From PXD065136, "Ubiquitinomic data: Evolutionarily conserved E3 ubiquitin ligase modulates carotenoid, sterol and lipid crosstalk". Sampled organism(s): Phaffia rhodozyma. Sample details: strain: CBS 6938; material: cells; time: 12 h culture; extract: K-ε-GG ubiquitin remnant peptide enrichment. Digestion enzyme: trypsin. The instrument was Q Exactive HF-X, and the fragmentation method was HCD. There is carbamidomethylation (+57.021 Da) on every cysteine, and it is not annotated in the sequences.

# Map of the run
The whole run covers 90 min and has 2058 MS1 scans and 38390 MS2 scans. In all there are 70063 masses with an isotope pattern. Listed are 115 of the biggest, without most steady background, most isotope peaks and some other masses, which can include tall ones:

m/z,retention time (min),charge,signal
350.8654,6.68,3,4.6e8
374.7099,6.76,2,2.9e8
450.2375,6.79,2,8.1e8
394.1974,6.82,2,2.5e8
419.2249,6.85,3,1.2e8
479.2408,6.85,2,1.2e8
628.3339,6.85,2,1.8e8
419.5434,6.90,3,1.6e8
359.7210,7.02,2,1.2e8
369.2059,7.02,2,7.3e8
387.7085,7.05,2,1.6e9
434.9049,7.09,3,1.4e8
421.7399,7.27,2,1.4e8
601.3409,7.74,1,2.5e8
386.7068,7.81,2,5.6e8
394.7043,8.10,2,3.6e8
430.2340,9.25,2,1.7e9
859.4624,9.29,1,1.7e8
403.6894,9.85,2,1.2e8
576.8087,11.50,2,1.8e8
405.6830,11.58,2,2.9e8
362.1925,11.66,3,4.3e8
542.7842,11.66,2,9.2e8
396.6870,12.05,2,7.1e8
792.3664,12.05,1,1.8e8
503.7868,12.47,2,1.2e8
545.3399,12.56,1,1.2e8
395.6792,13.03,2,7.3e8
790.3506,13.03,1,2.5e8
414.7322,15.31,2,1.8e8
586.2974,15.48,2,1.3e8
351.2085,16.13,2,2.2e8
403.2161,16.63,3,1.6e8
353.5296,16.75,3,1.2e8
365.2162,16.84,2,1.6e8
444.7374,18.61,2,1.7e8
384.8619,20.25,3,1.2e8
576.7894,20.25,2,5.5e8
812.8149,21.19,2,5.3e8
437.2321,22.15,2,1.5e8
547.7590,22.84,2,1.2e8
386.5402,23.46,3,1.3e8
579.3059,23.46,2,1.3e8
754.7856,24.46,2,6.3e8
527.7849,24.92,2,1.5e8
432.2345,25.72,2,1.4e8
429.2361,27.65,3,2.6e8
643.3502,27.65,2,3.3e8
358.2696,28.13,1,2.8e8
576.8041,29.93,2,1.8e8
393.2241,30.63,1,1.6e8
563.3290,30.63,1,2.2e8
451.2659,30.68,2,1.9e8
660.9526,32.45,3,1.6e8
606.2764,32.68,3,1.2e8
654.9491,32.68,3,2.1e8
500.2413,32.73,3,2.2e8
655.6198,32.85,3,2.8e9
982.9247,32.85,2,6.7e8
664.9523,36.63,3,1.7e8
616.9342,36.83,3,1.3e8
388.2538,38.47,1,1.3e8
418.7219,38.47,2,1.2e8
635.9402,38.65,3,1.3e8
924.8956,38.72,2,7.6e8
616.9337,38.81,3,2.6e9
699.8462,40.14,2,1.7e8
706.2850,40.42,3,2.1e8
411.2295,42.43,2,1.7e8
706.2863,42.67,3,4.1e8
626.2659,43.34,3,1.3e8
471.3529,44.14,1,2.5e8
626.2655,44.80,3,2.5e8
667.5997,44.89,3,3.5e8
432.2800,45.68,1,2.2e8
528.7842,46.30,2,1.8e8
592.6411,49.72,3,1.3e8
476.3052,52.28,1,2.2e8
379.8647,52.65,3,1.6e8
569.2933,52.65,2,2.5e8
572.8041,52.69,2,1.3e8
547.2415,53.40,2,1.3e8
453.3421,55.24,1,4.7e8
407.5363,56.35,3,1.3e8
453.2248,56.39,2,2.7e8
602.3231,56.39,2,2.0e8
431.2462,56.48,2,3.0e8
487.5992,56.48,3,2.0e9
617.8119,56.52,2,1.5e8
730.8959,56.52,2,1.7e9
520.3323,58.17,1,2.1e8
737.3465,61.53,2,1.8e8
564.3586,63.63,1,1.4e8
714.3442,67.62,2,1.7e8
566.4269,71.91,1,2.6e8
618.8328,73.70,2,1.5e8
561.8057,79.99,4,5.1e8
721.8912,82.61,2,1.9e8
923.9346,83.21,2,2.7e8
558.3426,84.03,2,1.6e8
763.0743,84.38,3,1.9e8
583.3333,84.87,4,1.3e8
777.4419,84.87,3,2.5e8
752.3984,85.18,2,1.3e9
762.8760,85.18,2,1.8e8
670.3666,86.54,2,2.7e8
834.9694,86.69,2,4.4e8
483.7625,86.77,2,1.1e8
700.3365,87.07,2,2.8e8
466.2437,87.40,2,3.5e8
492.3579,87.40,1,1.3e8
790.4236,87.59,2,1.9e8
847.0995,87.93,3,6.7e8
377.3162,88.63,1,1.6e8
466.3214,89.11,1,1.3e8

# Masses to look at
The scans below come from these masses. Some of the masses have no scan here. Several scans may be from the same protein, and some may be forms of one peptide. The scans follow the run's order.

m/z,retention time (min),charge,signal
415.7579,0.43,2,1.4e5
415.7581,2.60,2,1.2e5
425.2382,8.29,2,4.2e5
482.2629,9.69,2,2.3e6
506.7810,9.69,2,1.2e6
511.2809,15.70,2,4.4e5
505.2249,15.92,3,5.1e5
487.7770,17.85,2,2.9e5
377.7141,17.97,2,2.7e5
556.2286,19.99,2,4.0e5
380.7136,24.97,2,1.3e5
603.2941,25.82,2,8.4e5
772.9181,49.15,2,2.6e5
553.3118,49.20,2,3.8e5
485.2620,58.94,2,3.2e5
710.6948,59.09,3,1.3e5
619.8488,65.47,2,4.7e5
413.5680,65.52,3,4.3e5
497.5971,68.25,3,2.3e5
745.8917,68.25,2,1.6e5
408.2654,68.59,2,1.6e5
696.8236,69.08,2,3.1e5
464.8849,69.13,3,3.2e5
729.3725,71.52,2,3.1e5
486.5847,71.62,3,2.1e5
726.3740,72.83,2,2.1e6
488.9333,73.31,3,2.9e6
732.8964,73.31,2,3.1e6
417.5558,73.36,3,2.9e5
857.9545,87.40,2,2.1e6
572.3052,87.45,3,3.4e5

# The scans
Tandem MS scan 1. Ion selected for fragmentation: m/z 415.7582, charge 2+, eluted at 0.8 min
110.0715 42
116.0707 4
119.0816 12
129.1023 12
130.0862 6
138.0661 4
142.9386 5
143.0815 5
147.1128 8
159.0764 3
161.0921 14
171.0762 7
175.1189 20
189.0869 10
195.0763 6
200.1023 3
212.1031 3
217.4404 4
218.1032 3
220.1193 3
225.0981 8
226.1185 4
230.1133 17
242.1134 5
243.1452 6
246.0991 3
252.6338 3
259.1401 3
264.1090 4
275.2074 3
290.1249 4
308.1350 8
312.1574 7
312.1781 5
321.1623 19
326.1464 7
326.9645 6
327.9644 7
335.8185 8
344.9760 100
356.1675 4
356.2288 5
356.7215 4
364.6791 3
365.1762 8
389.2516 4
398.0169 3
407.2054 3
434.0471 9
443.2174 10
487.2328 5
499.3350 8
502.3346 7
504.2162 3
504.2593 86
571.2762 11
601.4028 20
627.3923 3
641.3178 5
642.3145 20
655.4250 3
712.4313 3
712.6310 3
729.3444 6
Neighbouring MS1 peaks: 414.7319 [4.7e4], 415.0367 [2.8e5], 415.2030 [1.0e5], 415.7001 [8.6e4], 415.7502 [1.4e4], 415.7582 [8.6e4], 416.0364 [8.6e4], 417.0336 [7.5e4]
Top hit: TQVINKK
Confidence: highly likely
Annotated peaks: 129.10 [y1-H2O], 130.09 [y1-NH3], 147.11 [y1], 212.10 [b2-H2O], 230.11 [b2], 275.21 [y2], 312.16 [b3-NH3], 356.72 [y6-NH3(2+)], 389.25 [y3], 502.33 [y4], 601.40 [y5], 712.43 [y6-NH3]
Probably co-isolated: TSHPMTR, 2+, precursor 415.20. Ions: 175.12 [y1], 189.09 [b2], 326.15 [b3], 407.21 [y3], 504.26 [y4], 641.32 [y5]

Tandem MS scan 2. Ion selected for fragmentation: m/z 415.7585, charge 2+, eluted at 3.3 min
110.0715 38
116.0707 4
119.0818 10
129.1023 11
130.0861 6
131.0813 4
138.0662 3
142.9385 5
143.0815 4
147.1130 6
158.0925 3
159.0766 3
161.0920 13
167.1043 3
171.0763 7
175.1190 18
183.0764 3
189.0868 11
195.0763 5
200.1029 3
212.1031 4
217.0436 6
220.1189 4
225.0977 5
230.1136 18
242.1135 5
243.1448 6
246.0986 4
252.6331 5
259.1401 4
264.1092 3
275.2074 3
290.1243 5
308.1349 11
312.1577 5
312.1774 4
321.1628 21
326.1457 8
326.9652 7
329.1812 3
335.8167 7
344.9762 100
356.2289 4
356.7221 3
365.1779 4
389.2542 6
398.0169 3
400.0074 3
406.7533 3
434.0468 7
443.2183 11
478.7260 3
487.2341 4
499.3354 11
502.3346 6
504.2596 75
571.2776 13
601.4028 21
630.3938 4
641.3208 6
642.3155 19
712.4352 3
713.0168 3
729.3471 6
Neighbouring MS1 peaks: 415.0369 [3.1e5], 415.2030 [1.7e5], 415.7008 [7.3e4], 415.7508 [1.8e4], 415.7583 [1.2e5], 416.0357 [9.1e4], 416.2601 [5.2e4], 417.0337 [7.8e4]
Same precursor as scan 1, but 2 min later. Recurring here: that scan's b2, y1, y2, y3, y4 and y5.
Top hit: TQVINKK
Confidence: highly likely
Annotated peaks: 129.10 [y1-H2O], 130.09 [y1-NH3], 147.11 [y1], 212.10 [b2-H2O], 230.11 [b2], 275.21 [y2], 312.16 [b3-NH3], 329.18 [b3], 356.72 [y6-NH3(2+)], 389.25 [y3], 406.75 [precursor-H2O(2+)], 502.33 [y4], 601.40 [y5], 712.44 [y6-NH3]

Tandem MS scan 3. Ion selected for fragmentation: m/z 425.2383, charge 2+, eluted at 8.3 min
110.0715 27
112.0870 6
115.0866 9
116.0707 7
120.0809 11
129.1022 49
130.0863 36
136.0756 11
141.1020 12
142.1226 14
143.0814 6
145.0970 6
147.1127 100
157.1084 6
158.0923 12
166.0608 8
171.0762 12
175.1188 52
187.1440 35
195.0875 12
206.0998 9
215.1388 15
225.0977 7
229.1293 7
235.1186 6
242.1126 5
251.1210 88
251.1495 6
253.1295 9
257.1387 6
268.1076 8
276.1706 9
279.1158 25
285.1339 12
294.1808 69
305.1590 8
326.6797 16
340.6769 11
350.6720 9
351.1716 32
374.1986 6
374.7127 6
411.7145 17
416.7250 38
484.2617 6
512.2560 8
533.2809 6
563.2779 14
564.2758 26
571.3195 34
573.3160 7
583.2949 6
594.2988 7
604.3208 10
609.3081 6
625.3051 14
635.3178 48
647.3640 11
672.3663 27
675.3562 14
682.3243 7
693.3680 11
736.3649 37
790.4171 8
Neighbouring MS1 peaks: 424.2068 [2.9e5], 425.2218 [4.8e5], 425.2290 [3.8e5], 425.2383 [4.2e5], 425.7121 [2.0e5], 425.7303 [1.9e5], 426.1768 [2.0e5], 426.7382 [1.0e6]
Top hit: RVNYAAR
Confidence: highly likely
Annotated peaks: 112.09 [immonium R-NH3], 136.08 [immonium Y], 157.11 [y1-H2O], 158.09 [y1-NH3], 175.12 [y1], 229.13 [y2-NH3], 416.73 [precursor-NH3(2+)], 533.28 [b4], 594.30 [y5], 604.32 [b5], 647.36 [a6], 675.36 [b6], 693.37 [y6]

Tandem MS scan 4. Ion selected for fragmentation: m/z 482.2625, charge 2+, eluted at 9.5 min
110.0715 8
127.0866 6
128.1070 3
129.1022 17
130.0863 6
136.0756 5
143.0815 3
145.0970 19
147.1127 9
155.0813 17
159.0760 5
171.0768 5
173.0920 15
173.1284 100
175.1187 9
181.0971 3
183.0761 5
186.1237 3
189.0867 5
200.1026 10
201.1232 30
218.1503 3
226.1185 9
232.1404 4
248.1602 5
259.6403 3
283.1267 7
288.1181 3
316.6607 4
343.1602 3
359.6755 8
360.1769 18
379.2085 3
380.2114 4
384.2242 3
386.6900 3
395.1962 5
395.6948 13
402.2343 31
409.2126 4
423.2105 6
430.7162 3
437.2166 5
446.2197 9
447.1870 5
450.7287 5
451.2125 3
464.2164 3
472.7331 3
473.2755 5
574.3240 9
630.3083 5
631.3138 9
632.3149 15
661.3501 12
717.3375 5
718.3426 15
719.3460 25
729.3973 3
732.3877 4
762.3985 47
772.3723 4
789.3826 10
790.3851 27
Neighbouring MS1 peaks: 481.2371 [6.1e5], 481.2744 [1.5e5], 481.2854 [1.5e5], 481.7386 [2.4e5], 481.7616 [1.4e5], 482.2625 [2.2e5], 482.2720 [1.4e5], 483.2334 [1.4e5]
Top hit: TVTSTAPSAK as its M+1 isotope
Confidence: almost certain
Annotated peaks: 129.10 [y1-H2O], 130.09 [y1-NH3], 147.11 [y1], 173.13 [a2], 201.12 [b2], 218.15 [y2], 384.22 [y4-H2O], 402.23 [y4], 473.28 [y5], 574.32 [y6], 661.35 [y7], 762.40 [y8]

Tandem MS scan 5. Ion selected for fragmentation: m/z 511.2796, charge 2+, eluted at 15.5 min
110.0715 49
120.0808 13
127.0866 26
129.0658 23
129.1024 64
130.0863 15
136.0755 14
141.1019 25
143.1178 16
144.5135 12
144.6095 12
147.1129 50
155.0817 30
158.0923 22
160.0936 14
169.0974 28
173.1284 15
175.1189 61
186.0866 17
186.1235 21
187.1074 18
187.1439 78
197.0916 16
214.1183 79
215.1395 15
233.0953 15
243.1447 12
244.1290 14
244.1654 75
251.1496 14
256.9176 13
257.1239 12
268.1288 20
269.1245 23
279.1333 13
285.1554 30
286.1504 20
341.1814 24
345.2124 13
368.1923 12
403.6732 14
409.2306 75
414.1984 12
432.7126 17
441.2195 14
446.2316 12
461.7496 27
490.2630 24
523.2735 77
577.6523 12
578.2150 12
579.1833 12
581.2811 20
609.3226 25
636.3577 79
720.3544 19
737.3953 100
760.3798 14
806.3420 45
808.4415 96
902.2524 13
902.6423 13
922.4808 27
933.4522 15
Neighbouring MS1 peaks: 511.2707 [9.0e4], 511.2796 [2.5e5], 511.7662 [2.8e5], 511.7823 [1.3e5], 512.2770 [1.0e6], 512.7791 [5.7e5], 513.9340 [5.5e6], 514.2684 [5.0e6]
Top hit: VNATLNPHR
Confidence: almost certain
Annotated peaks: 110.07 [immonium H], 158.09 [y1-NH3], 175.12 [y1], 186.09 [int NA], 186.12 [a2], 187.14 [int TL-CO], 197.09 [b2-NH3], 214.12 [b2], 215.14 [int TL], 268.13 [b3-NH3], 285.16 [b3], 368.19 [b4-H2O], 409.23 [y3], 461.75 [y8(2+)], 523.27 [y4], 636.36 [y5], 808.44 [y7], 922.48 [y8]

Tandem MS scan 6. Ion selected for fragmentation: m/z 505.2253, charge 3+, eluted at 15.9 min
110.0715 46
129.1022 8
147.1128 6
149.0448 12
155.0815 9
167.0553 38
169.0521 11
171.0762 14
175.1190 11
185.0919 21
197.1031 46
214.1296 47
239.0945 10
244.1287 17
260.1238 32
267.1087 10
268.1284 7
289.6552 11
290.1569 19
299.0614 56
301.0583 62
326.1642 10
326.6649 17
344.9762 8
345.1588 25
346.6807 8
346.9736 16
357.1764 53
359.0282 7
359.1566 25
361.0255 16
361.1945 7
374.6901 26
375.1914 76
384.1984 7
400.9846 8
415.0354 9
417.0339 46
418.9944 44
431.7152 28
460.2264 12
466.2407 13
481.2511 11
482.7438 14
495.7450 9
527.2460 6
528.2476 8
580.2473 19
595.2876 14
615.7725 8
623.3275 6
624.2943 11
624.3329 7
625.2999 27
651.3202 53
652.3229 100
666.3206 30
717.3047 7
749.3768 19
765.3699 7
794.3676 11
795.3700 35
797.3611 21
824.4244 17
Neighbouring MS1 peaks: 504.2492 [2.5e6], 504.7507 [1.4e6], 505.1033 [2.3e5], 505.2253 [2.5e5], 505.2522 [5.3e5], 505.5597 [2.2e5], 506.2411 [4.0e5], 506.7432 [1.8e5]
Top hit: HEQGAGHMAEGYAR
Confidence: almost certain
Annotated peaks: 110.07 [immonium H], 175.12 [y1], 267.11 [b2], 359.16 [b7(2+)], 466.24 [y4], 580.25 [b6], 595.29 [y5], 615.77 [y12-NH3(2+)], 666.32 [y6], 717.30 [b7], 797.36 [y7]

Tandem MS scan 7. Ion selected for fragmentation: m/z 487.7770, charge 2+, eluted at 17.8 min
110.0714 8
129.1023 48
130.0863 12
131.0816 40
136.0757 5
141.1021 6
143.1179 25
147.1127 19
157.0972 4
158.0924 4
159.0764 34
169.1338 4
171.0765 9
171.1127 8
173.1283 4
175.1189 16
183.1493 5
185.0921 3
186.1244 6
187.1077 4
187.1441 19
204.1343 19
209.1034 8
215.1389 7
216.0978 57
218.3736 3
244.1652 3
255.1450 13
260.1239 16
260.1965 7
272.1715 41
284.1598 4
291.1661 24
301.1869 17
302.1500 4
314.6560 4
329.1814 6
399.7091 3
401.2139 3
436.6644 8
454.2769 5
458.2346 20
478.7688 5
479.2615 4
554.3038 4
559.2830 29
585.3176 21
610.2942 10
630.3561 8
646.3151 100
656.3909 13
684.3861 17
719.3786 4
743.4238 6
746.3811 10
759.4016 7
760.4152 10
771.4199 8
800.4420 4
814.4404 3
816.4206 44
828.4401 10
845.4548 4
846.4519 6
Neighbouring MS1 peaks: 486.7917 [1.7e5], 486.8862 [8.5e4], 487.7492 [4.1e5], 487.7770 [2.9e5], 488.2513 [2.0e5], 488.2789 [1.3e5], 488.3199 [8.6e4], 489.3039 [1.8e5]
Top hit: RVPTMVSGK
Confidence: almost certain
Annotated peaks: 129.10 [y1-H2O], 130.09 [y1-NH3], 147.11 [y1], 186.12 [y2-H2O], 187.11 [y2-NH3], 204.13 [y2], 284.16 [b5-H2O(2+)], 291.17 [y3], 401.21 [y8-NH3(2+)], 454.28 [b4], 478.77 [precursor-H2O(2+)], 479.26 [precursor-NH3(2+)], 585.32 [b5], 656.39 [a6], 684.39 [b6], 719.38 [y7], 743.42 [a7], 771.42 [b7], 800.44 [a8], 828.44 [b8]
Probably co-isolated: SAGLSTGEPR, 2+, precursor 487.75. Ions: 159.08 [b2], 175.12 [y1], 216.10 [b3], 272.17 [y2], 329.18 [b4], 458.23 [y4], 559.28 [y5], 646.32 [y6], 759.40 [y7], 816.42 [y8]

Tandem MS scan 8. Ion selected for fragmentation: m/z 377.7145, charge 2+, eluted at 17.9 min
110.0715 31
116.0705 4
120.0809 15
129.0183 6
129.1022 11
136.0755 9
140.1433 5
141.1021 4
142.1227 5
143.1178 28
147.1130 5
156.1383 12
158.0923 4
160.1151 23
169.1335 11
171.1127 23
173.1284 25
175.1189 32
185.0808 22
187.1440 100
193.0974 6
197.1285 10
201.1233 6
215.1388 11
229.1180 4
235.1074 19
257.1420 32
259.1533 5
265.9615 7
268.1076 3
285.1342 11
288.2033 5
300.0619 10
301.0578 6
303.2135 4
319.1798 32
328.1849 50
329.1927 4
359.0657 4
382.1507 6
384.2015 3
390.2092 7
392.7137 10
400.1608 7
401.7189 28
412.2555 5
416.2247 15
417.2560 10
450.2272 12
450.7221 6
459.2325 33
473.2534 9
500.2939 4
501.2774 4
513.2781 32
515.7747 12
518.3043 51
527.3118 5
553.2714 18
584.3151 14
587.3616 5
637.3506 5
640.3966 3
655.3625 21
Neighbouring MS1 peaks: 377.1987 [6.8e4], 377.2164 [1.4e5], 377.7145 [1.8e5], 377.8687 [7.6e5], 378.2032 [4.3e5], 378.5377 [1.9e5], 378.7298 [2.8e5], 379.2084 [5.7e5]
Top hit: GLAPSGPR
Confidence: almost certain
Annotated peaks: 143.12 [a2], 158.09 [y1-NH3], 171.11 [b2], 175.12 [y1], 257.14 [y5(2+)], 329.19 [y3], 416.22 [y4], 513.28 [y5], 584.32 [y6]

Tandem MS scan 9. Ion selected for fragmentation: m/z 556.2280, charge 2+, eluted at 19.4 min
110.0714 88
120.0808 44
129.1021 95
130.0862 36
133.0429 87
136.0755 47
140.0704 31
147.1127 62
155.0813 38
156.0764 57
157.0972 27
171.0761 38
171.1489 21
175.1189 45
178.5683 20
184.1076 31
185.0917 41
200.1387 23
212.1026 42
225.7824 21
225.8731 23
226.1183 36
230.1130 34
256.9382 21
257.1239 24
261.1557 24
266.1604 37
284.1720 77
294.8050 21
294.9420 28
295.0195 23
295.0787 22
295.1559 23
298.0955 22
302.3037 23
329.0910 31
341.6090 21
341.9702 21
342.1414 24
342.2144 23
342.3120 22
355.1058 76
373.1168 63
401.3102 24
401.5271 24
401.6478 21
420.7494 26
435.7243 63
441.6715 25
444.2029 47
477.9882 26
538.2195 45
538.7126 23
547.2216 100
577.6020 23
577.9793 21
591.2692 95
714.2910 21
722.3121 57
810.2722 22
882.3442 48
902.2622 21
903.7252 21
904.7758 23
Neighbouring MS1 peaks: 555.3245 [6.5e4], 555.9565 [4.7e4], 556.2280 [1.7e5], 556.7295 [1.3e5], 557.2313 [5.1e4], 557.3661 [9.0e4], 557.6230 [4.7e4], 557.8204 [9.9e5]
Top hit: QTCMFCHK
Confidence: almost certain
Annotated peaks: 110.07 [immonium H], 120.08 [immonium F], 129.10 [y1-H2O], 130.09 [y1-NH3], 133.04 [immonium C(cam)], 147.11 [y1], 212.10 [b2-H2O], 230.11 [b2], 266.16 [y2-H2O], 284.17 [y2], 373.12 [b3-NH3], 441.67 [y6(2+)], 444.20 [y3], 547.22 [precursor-H2O(2+)], 591.27 [y4], 722.31 [y5], 810.27 [b6-H2O], 882.34 [y6]

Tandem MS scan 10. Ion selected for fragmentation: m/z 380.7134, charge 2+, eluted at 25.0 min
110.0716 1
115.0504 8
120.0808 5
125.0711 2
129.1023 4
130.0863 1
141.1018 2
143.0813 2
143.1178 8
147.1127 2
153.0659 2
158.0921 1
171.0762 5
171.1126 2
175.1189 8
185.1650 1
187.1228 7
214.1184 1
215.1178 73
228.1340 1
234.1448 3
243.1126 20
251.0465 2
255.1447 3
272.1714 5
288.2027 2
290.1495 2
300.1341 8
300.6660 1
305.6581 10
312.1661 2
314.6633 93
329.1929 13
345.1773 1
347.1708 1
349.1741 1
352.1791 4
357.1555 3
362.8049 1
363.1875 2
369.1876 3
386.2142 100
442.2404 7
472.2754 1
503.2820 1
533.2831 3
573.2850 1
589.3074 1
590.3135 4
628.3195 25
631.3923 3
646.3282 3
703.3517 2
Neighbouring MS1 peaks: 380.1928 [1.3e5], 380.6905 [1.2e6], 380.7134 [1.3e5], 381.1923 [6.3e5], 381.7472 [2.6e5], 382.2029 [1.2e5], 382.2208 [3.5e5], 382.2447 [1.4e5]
Top hit: GLNLESK
Confidence: highly likely
Annotated peaks: 129.10 [y1-H2O], 130.09 [y1-NH3], 143.12 [a2], 147.11 [y1], 171.11 [b2], 234.14 [y2], 345.18 [y3-H2O], 363.19 [y3], 573.29 [y5-NH3], 590.31 [y5]

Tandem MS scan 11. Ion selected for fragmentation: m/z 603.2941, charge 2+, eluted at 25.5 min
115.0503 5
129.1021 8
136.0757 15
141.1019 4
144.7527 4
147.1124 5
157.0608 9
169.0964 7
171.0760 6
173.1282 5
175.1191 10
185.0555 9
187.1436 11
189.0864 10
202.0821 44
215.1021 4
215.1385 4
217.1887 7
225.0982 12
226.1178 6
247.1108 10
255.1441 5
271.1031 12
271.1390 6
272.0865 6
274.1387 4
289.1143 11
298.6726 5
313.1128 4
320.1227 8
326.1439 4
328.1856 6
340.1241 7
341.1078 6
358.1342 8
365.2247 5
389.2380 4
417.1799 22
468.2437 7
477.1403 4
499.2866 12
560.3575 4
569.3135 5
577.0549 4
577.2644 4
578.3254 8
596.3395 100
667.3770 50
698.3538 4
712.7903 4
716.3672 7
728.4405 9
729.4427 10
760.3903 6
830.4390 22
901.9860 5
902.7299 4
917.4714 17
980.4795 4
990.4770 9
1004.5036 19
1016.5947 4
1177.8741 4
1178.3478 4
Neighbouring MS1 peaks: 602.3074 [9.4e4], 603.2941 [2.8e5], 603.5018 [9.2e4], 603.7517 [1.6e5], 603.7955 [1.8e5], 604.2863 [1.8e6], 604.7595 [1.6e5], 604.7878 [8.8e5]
Top hit: SNSSYAPPTGPK
Confidence: almost certain
Annotated peaks: 129.10 [y1-H2O], 136.08 [immonium Y], 141.10 [int AP-CO], 147.11 [y1], 169.10 [int AP], 185.06 [b2-NH3], 202.08 [b2], 271.10 [b3-H2O], 272.09 [b3-NH3], 289.11 [b3], 298.67 [y6(2+)], 358.13 [b4-H2O], 499.29 [y5], 578.33 [y6-H2O], 596.34 [y6], 667.38 [y7], 830.44 [y8], 917.47 [y9], 1004.50 [y10]

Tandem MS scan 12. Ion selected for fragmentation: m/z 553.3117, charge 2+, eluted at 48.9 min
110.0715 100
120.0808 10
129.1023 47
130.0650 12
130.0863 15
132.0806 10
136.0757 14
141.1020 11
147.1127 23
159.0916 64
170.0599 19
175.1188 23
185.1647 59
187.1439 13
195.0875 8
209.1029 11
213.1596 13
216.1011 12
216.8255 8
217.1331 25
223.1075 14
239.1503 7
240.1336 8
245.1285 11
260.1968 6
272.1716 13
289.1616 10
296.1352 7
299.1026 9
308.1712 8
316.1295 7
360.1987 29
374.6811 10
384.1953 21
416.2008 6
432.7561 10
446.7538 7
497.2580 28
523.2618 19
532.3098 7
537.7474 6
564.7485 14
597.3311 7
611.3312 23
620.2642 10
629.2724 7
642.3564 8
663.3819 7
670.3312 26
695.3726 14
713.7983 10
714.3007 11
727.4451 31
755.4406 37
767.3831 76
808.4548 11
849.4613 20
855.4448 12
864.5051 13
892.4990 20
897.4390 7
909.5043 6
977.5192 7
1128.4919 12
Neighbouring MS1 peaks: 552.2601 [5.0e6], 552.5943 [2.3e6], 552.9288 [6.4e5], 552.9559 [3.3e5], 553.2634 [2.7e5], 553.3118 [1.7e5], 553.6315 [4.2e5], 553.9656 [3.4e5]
Top hit: KQWFQQIK
Confidence: highly likely
Annotated peaks: 120.08 [immonium F], 129.10 [y1-H2O], 130.09 [y1-NH3], 147.11 [y1], 159.09 [immonium W], 239.15 [b2-H2O], 240.13 [b2-NH3], 260.20 [y2], 663.38 [y5], 849.46 [y6], 977.52 [y7]
Probably co-isolated: ISRPTSLHPFNAYR, 3+, precursor 553.63. Ions: 175.12 [y1], 523.26 [y4], 642.36 [b6], 670.33 [y5], 755.44 [b7], 767.38 [y6], 892.50 [b8]

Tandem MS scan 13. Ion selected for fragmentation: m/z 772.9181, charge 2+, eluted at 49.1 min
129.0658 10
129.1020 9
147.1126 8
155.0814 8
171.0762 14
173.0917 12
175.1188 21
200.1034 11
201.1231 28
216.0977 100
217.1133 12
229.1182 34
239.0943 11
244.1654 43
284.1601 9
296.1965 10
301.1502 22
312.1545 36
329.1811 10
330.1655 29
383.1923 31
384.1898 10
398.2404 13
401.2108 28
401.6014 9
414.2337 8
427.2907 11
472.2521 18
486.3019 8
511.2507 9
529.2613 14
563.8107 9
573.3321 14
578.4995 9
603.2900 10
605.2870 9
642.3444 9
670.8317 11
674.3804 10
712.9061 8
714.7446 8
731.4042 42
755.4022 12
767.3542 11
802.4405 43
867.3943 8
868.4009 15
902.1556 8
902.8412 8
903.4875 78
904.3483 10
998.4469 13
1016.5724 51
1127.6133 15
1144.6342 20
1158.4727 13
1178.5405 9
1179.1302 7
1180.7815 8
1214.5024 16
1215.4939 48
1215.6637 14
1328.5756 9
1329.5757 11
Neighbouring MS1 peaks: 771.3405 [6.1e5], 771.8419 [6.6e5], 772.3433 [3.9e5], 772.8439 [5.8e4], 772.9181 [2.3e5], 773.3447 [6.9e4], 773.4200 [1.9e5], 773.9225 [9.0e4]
Top hit: DLTAQLTAGTSK[GG]PK
Confidence: almost certain
Annotated peaks: 129.07 [int AG], 129.10 [y1-H2O], 147.11 [y1], 155.08 [int TA-H2O], 173.09 [int TA], 200.10 [int AQ], 201.12 [a2], 229.12 [b2], 244.17 [y2], 301.15 [int TAQ], 312.15 [b3-H2O], 330.17 [b3], 383.19 [b4-H2O], 414.23 [int LTAQ], 486.30 [y3], 511.25 [b5-H2O], 529.26 [b5], 563.81 [y10-H2O(2+)], 573.33 [y4], 642.34 [b6], 674.38 [y5], 731.40 [y6], 802.44 [y7], 903.49 [y8], 1016.57 [y9], 1127.61 [y10-NH3], 1144.63 [y10], 1215.66 [y11]
Probably co-isolated: TNIGCETYMAPER, 2+, precursor 771.34. Ions: 175.12 [y1], 216.10 [b2], 329.18 [b3], 401.21 [y3], 472.25 [y4], 603.29 [y5]

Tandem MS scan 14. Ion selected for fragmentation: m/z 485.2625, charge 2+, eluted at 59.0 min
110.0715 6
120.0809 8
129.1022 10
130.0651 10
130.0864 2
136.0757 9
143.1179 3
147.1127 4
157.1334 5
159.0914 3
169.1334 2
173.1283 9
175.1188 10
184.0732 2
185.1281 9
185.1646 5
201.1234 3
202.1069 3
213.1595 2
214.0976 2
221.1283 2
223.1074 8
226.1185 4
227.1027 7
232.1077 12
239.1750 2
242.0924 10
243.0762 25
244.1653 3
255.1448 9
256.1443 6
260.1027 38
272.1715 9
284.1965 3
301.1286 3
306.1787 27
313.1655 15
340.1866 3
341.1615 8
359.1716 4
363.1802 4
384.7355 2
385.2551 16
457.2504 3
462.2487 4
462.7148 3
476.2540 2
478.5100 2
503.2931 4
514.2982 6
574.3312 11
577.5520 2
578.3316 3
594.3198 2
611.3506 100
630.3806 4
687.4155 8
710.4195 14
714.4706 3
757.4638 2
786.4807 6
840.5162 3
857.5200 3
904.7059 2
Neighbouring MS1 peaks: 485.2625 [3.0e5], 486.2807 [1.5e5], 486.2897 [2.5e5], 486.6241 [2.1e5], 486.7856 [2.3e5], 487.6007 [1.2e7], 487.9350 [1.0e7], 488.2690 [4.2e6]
Top hit: unassigned
Several fragments fit a peptide of similar m/z: IAVIAGIGTR, 2+, precursor 485.81. Ions: 175.12 [y1], 185.13 [b2], 284.20 [b3], 503.29 [y5], 574.33 [y6], 687.42 [y7], 786.48 [y8], 857.52 [y9]

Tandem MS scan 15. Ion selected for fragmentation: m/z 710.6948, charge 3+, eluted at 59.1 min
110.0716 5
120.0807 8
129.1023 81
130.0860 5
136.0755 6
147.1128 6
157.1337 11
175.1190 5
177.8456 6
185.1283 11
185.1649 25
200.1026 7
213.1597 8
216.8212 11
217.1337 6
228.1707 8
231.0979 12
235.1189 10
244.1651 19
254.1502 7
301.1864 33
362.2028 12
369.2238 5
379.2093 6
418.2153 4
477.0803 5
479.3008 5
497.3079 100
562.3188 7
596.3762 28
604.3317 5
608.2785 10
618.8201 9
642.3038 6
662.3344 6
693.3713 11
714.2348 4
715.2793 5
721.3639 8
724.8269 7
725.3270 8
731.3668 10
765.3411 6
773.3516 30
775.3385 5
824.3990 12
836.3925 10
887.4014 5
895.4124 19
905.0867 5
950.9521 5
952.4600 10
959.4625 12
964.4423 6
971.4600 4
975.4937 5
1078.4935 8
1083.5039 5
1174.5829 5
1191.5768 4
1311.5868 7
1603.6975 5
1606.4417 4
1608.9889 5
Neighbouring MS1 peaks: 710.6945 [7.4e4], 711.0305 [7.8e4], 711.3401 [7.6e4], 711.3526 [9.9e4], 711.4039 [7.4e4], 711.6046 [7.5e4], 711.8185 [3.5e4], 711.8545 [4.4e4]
Top hit: LVKPFPHNNMQMMTVSGAK
Confidence: almost certain
Annotated peaks: 110.07 [immonium H], 120.08 [immonium F], 129.10 [y1-H2O], 130.09 [y1-NH3], 147.11 [y1], 185.16 [a2], 213.16 [b2], 362.20 [y4], 562.32 [y6], 724.83 [y13(2+)], 725.33 [y13(2+) iso1], 773.35 [y14(2+)], 824.40 [y8], 895.41 [y16(2+)], 950.95 [y17-NH3(2+)], 952.46 [y9], 959.46 [y17(2+)], 1083.50 [y10], 1311.59 [y12]

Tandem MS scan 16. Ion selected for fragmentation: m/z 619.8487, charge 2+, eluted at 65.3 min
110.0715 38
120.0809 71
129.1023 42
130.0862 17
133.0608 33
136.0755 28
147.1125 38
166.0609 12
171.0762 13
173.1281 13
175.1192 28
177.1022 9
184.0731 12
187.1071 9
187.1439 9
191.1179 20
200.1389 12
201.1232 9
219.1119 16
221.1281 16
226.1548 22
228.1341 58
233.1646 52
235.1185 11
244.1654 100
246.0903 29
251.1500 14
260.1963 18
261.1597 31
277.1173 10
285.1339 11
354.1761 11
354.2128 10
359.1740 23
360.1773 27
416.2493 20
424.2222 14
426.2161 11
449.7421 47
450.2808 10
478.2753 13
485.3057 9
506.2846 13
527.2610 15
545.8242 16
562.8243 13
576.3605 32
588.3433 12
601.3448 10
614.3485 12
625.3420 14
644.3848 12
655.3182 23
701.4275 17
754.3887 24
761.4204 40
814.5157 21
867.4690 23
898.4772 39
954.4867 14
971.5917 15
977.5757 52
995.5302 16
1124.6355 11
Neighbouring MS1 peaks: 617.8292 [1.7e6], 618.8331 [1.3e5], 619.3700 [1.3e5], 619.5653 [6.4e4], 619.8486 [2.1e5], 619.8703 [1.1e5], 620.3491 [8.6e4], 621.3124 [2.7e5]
Top hit: GGIIHFEIQPK
Confidence: almost certain
Annotated peaks: 110.07 [immonium H], 120.08 [immonium F], 129.10 [y1-H2O], 130.09 [y1-NH3], 147.11 [y1], 200.14 [a3], 226.15 [y2-H2O], 228.13 [b3], 244.17 [y2], 251.15 [int IH], 277.12 [int FE], 285.13 [int HF], 354.21 [y3-H2O], 449.74 [y7(2+)], 450.28 [a5], 478.28 [b5], 485.31 [y4], 506.28 [y8(2+)], 527.26 [int IHFE], 562.82 [y9(2+)], 614.35 [y5], 625.34 [b6], 754.39 [b7], 761.42 [y6], 867.47 [b8], 898.48 [y7], 995.53 [b9], 1124.64 [y9]

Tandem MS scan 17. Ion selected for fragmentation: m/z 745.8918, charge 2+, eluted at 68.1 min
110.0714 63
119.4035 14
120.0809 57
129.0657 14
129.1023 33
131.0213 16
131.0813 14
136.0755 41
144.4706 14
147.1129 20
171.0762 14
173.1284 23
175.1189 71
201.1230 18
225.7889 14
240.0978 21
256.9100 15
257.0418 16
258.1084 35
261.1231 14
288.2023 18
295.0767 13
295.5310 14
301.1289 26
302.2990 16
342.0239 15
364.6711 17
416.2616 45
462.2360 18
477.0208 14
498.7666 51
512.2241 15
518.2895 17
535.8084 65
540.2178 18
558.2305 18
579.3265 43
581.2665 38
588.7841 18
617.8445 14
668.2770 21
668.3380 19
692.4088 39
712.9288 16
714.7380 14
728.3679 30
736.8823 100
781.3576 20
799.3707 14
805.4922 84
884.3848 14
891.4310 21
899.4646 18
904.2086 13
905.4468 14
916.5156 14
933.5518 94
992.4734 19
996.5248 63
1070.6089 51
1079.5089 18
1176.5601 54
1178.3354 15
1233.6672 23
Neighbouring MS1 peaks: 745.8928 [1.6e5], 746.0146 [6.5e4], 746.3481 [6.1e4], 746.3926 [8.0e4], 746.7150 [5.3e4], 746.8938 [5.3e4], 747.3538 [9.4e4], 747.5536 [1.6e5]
Top hit: EQYHQLLYGALR
Confidence: almost certain
Annotated peaks: 110.07 [immonium H], 129.07 [int GA], 136.08 [immonium Y], 175.12 [y1], 240.10 [b2-H2O], 258.11 [b2], 288.20 [y2], 301.13 [int YH], 416.26 [y4], 535.81 [y9(2+)], 540.22 [b4-H2O], 558.23 [b4], 579.33 [y5], 668.28 [b5-H2O], 692.41 [y6], 736.88 [precursor-H2O(2+)], 781.36 [b6-H2O], 799.37 [b6], 805.49 [y7], 933.55 [y8], 1070.61 [y9], 1233.67 [y10]

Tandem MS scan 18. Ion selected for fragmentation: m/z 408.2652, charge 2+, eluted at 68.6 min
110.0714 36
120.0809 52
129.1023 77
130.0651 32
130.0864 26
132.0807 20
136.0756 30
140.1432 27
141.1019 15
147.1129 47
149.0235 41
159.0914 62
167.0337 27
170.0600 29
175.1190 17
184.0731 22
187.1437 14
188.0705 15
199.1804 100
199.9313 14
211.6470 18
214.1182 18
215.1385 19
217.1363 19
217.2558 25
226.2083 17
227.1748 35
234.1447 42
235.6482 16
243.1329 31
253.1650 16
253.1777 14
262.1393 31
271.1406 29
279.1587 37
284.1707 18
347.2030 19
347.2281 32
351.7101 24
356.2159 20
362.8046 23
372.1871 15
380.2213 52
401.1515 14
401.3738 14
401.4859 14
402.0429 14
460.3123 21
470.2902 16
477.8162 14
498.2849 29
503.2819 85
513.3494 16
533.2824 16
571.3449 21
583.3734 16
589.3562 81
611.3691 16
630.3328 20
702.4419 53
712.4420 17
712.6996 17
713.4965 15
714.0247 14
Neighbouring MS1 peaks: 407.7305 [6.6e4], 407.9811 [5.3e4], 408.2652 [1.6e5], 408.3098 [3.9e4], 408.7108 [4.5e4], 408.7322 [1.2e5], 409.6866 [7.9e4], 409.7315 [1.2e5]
Top hit: LLELLSK
Confidence: almost certain
Annotated peaks: 129.10 [y1-H2O], 130.09 [y1-NH3], 147.11 [y1], 199.18 [a2], 227.17 [b2], 234.14 [y2], 347.23 [y3], 356.22 [b3], 460.31 [y4], 571.34 [y5-H2O], 589.36 [y5], 702.44 [y6]

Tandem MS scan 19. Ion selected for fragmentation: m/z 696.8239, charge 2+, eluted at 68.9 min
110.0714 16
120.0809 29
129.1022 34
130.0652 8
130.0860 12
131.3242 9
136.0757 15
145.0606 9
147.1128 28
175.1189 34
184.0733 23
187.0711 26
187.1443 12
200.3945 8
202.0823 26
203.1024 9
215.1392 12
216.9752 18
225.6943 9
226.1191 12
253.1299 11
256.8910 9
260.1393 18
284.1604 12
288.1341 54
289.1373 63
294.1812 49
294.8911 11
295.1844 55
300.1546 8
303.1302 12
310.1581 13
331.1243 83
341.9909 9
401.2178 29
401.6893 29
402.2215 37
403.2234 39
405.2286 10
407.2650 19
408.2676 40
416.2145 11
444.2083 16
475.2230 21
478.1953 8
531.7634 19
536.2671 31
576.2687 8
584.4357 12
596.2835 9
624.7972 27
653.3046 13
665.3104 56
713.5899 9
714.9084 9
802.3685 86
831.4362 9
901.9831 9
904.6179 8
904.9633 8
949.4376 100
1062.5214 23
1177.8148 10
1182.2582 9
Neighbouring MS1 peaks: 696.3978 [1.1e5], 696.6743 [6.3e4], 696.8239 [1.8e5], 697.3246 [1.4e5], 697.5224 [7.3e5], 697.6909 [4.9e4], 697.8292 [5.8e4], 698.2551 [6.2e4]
Top hit: SGGEIFHEMMVR
Confidence: almost certain
Annotated peaks: 110.07 [immonium H], 120.08 [immonium F], 145.06 [b2], 175.12 [y1], 184.07 [b3-H2O], 187.07 [int GE], 202.08 [b3], 300.15 [int GEI], 303.13 [a4], 331.12 [b4], 401.69 [y6(2+)], 405.23 [y3], 416.21 [a5], 444.21 [b5], 475.22 [y7(2+)], 531.76 [y8(2+)], 536.27 [y4], 596.28 [y9(2+)], 624.80 [y10(2+)], 653.30 [y11(2+)], 665.31 [y5], 802.37 [y6], 949.44 [y7], 1062.52 [y8]

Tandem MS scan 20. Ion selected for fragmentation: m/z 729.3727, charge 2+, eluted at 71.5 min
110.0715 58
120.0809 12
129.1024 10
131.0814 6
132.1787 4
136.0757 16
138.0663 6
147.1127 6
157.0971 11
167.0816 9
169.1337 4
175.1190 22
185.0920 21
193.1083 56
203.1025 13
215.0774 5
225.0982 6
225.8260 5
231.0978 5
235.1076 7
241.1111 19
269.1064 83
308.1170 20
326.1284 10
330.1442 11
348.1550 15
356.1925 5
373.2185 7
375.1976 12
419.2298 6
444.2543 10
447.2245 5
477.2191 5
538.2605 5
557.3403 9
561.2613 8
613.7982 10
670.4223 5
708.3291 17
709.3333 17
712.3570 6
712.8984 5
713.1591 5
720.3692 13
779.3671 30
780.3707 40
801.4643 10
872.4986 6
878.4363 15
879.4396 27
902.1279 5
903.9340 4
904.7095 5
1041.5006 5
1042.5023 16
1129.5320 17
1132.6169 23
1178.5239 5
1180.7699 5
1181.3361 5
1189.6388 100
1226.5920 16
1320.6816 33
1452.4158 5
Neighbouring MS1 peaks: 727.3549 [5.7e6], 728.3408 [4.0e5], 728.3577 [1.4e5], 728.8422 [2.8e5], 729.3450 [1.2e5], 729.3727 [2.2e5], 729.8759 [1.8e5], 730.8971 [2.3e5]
Top hit: HMGPYAMILAPTR
Confidence: almost certain
Annotated peaks: 110.07 [immonium H], 136.08 [immonium Y], 175.12 [y1], 235.11 [int YA], 241.11 [a2], 269.11 [b2], 308.12 [b3-H2O], 326.13 [b3], 356.19 [y3-NH3], 373.22 [y3], 444.25 [y4], 557.34 [y5], 670.42 [y6], 720.37 [precursor-H2O(2+)], 801.46 [y7], 872.50 [y8], 1132.62 [y10], 1189.64 [y11], 1320.68 [y12]

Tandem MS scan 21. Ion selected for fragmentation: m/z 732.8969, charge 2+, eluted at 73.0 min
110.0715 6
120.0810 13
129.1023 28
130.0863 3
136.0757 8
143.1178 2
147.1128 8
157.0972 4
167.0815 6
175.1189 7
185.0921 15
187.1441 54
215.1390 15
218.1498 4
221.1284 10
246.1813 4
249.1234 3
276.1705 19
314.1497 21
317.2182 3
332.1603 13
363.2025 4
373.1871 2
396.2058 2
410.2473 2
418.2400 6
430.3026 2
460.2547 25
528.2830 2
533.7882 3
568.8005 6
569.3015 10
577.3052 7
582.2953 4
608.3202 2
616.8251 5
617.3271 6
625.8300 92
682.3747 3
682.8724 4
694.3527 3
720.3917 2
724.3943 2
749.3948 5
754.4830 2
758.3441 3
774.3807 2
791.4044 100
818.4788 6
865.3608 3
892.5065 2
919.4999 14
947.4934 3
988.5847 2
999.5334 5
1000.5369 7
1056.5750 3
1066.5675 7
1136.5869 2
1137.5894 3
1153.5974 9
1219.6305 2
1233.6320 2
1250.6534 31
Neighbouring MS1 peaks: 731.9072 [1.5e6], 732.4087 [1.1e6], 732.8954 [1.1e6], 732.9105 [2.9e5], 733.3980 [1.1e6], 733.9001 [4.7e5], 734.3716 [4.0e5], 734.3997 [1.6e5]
Top hit: TLPSFKPFETAAR
Confidence: almost certain
Annotated peaks: 120.08 [immonium F], 157.10 [int PS-CO], 167.08 [int PS-H2O], 175.12 [y1], 185.09 [int PS], 187.14 [a2], 215.14 [b2], 276.17 [int FK], 314.15 [int PSF-H2O], 332.16 [int PSF], 363.20 [int SFK], 396.21 [y7(2+)], 418.24 [y4], 460.25 [y8(2+)], 528.28 [b5-H2O], 533.79 [y9(2+)], 577.31 [y10(2+)], 616.83 [y11-H2O(2+)], 617.33 [y11-H2O(2+) iso1], 625.83 [y11(2+)], 682.37 [y12(2+)], 682.87 [y12(2+) iso1], 694.35 [y6], 774.38 [y7-NH3], 791.40 [y7], 919.50 [y8], 1066.57 [y9], 1153.60 [y10], 1219.63 [b11], 1233.63 [y11-NH3], 1250.65 [y11]

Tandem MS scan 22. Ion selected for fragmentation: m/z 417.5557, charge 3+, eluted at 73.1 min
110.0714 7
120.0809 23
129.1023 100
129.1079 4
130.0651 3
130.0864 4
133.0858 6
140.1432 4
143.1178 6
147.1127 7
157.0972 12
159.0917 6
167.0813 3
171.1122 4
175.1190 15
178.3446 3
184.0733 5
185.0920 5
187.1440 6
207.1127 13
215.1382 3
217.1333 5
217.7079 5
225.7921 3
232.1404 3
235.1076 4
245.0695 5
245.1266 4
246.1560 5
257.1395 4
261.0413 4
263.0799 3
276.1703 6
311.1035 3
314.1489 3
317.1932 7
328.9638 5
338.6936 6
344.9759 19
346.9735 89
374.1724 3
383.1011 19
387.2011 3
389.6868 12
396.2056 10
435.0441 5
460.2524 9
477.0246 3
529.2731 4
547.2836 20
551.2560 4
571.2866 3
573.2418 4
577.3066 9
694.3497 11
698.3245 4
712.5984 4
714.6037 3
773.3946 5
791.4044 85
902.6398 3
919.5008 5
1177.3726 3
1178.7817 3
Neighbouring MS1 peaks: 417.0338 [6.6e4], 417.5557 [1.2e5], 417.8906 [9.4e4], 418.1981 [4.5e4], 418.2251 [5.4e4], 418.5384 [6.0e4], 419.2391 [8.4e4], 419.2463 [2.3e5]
Against scan 21, this peptide measures about 214.13 Da lighter. Shared peaks include scan 21's y1, y6, y7, y7(2+), y8 and y10(2+).
Top hit: PSFKPFETAAR
Confidence: almost certain
Annotated peaks: 120.08 [immonium F], 157.10 [a2], 167.08 [b2-H2O], 175.12 [y1], 185.09 [b2], 246.16 [y2], 314.15 [b3-H2O], 317.19 [y3], 374.17 [int PFE], 387.20 [y7-H2O(2+)], 396.21 [y7(2+)], 460.25 [b4], 529.27 [y5-H2O], 547.28 [y5], 577.31 [y10(2+)], 694.35 [y6], 773.39 [y7-H2O], 791.40 [y7], 919.50 [y8]

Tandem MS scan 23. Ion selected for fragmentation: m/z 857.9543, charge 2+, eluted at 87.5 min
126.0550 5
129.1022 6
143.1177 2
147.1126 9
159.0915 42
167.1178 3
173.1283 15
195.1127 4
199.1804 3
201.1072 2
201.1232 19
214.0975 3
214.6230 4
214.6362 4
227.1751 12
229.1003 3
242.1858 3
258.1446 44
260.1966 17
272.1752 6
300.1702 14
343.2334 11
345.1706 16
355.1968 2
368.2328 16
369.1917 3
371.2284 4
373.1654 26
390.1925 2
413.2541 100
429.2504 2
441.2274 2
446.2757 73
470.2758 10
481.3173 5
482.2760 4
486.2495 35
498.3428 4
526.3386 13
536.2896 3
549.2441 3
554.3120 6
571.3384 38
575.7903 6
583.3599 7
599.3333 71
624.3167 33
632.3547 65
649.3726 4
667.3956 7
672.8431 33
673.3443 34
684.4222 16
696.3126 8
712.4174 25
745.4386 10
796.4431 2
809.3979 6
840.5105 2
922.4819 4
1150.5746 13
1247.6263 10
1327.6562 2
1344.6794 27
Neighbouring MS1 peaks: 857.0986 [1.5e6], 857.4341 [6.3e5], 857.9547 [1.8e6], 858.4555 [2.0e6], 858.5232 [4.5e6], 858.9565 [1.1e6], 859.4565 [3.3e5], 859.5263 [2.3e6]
Top hit: TVGLPPPMIIFCNQK
Confidence: almost certain
Annotated peaks: 129.10 [y1-H2O], 147.11 [y1], 173.13 [a2], 201.12 [b2], 258.14 [b3], 343.23 [a4], 371.23 [b4], 536.29 [int PPPMI], 549.24 [y4], 575.79 [y9(2+)], 624.32 [y10(2+)], 649.37 [int PPPMII], 672.84 [y11(2+)], 673.34 [y11(2+) iso1], 696.31 [y5], 809.40 [y6], 922.48 [y7], 1150.57 [y9], 1247.63 [y10], 1327.66 [y11-NH3], 1344.68 [y11]

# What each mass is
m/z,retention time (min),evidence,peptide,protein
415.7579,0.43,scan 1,TQVINKK,DNA-directed RNA polymerase subunit (A0A0F7SHN3)
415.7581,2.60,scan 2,TQVINKK,DNA-directed RNA polymerase subunit (A0A0F7SHN3)
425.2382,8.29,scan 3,RVNYAAR,DNA-directed RNA polymerase subunit (A0A0F7SHN3)
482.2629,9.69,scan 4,TVTSTAPSAK as its M+1 isotope,DNA-directed RNA polymerase subunit (A0A0F7SHN3)
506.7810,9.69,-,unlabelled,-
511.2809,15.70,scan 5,VNATLNPHR,DNA-directed RNA polymerase subunit (A0A0F7SHN3)
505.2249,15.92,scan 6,HEQGAGHMAEGYAR,Acetolactate synthase (A0A0F7STH7)
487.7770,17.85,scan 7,RVPTMVSGK,DNA-directed RNA polymerase subunit (A0A0F7SHN3)
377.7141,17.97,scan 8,GLAPSGPR,RNA helicase (A0A0F7SLR0)
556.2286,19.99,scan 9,QTCMFCHK,DNA-directed RNA polymerase subunit (A0A0F7SHN3)
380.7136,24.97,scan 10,GLNLESK,DNA-directed RNA polymerase subunit (A0A0F7SHN3)
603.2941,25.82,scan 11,SNSSYAPPTGPK,RNA helicase (A0A0F7SLR0)
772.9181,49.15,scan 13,DLTAQLTAGTSK[GG]PK,DNA-directed RNA polymerase subunit (A0A0F7SHN3)
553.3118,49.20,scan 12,KQWFQQIK,Acetolactate synthase (A0A0F7STH7)
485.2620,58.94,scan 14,unlabelled,-
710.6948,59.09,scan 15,LVKPFPHNNMQMMTVSGAK,DNA-directed RNA polymerase subunit (A0A0F7SHN3)
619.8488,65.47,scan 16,GGIIHFEIQPK,Acetolactate synthase (A0A0F7STH7)
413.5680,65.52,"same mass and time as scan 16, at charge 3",GGIIHFEIQPK,Acetolactate synthase (A0A0F7STH7)
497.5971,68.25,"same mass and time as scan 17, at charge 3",EQYHQLLYGALR,DNA-directed RNA polymerase subunit (A0A0F7SHN3)
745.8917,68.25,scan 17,EQYHQLLYGALR,DNA-directed RNA polymerase subunit (A0A0F7SHN3)
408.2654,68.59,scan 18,LLELLSK,Acetolactate synthase (A0A0F7STH7)
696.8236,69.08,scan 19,SGGEIFHEMMVR,Acetolactate synthase (A0A0F7STH7)
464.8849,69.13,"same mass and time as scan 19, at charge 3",SGGEIFHEMMVR,Acetolactate synthase (A0A0F7STH7)
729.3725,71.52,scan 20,HMGPYAMILAPTR,RNA helicase (A0A0F7SLR0)
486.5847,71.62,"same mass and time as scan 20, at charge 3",HMGPYAMILAPTR,RNA helicase (A0A0F7SLR0)
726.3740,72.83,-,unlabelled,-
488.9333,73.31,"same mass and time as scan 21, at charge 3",TLPSFKPFETAAR,DNA-directed RNA polymerase subunit (A0A0F7SHN3)
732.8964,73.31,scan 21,TLPSFKPFETAAR,DNA-directed RNA polymerase subunit (A0A0F7SHN3)
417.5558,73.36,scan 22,PSFKPFETAAR,DNA-directed RNA polymerase subunit (A0A0F7SHN3)
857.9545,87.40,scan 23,TVGLPPPMIIFCNQK,RNA helicase (A0A0F7SLR0)
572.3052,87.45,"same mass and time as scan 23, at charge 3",TVGLPPPMIIFCNQK,RNA helicase (A0A0F7SLR0)

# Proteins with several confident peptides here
- Scans 1, 2, 3, 4, 5, 7, 9, 10, 13, 15, 17, 21 and 22: 12 peptides of DNA-directed RNA polymerase subunit (A0A0F7SHN3, Phaffia rhodozyma). These scans cover residues 101-108, 373-382, 441-454, 528-534, 633-639, 753-764, 809-815, 974-1001 and 1023-1044 of its 1752 residues.
- Scans 6, 12, 16, 18 and 19: 5 peptides of Acetolactate synthase (A0A0F7STH7, Phaffia rhodozyma). These scans cover residues 112-123, 157-170, 339-345, 422-432 and 465-472 of its 705 residues.
- Scans 8, 11, 20 and 23: 4 peptides of RNA helicase (A0A0F7SLR0, Phaffia rhodozyma). These scans cover residues 137-156, 389-401 and 581-595 of its 741 residues.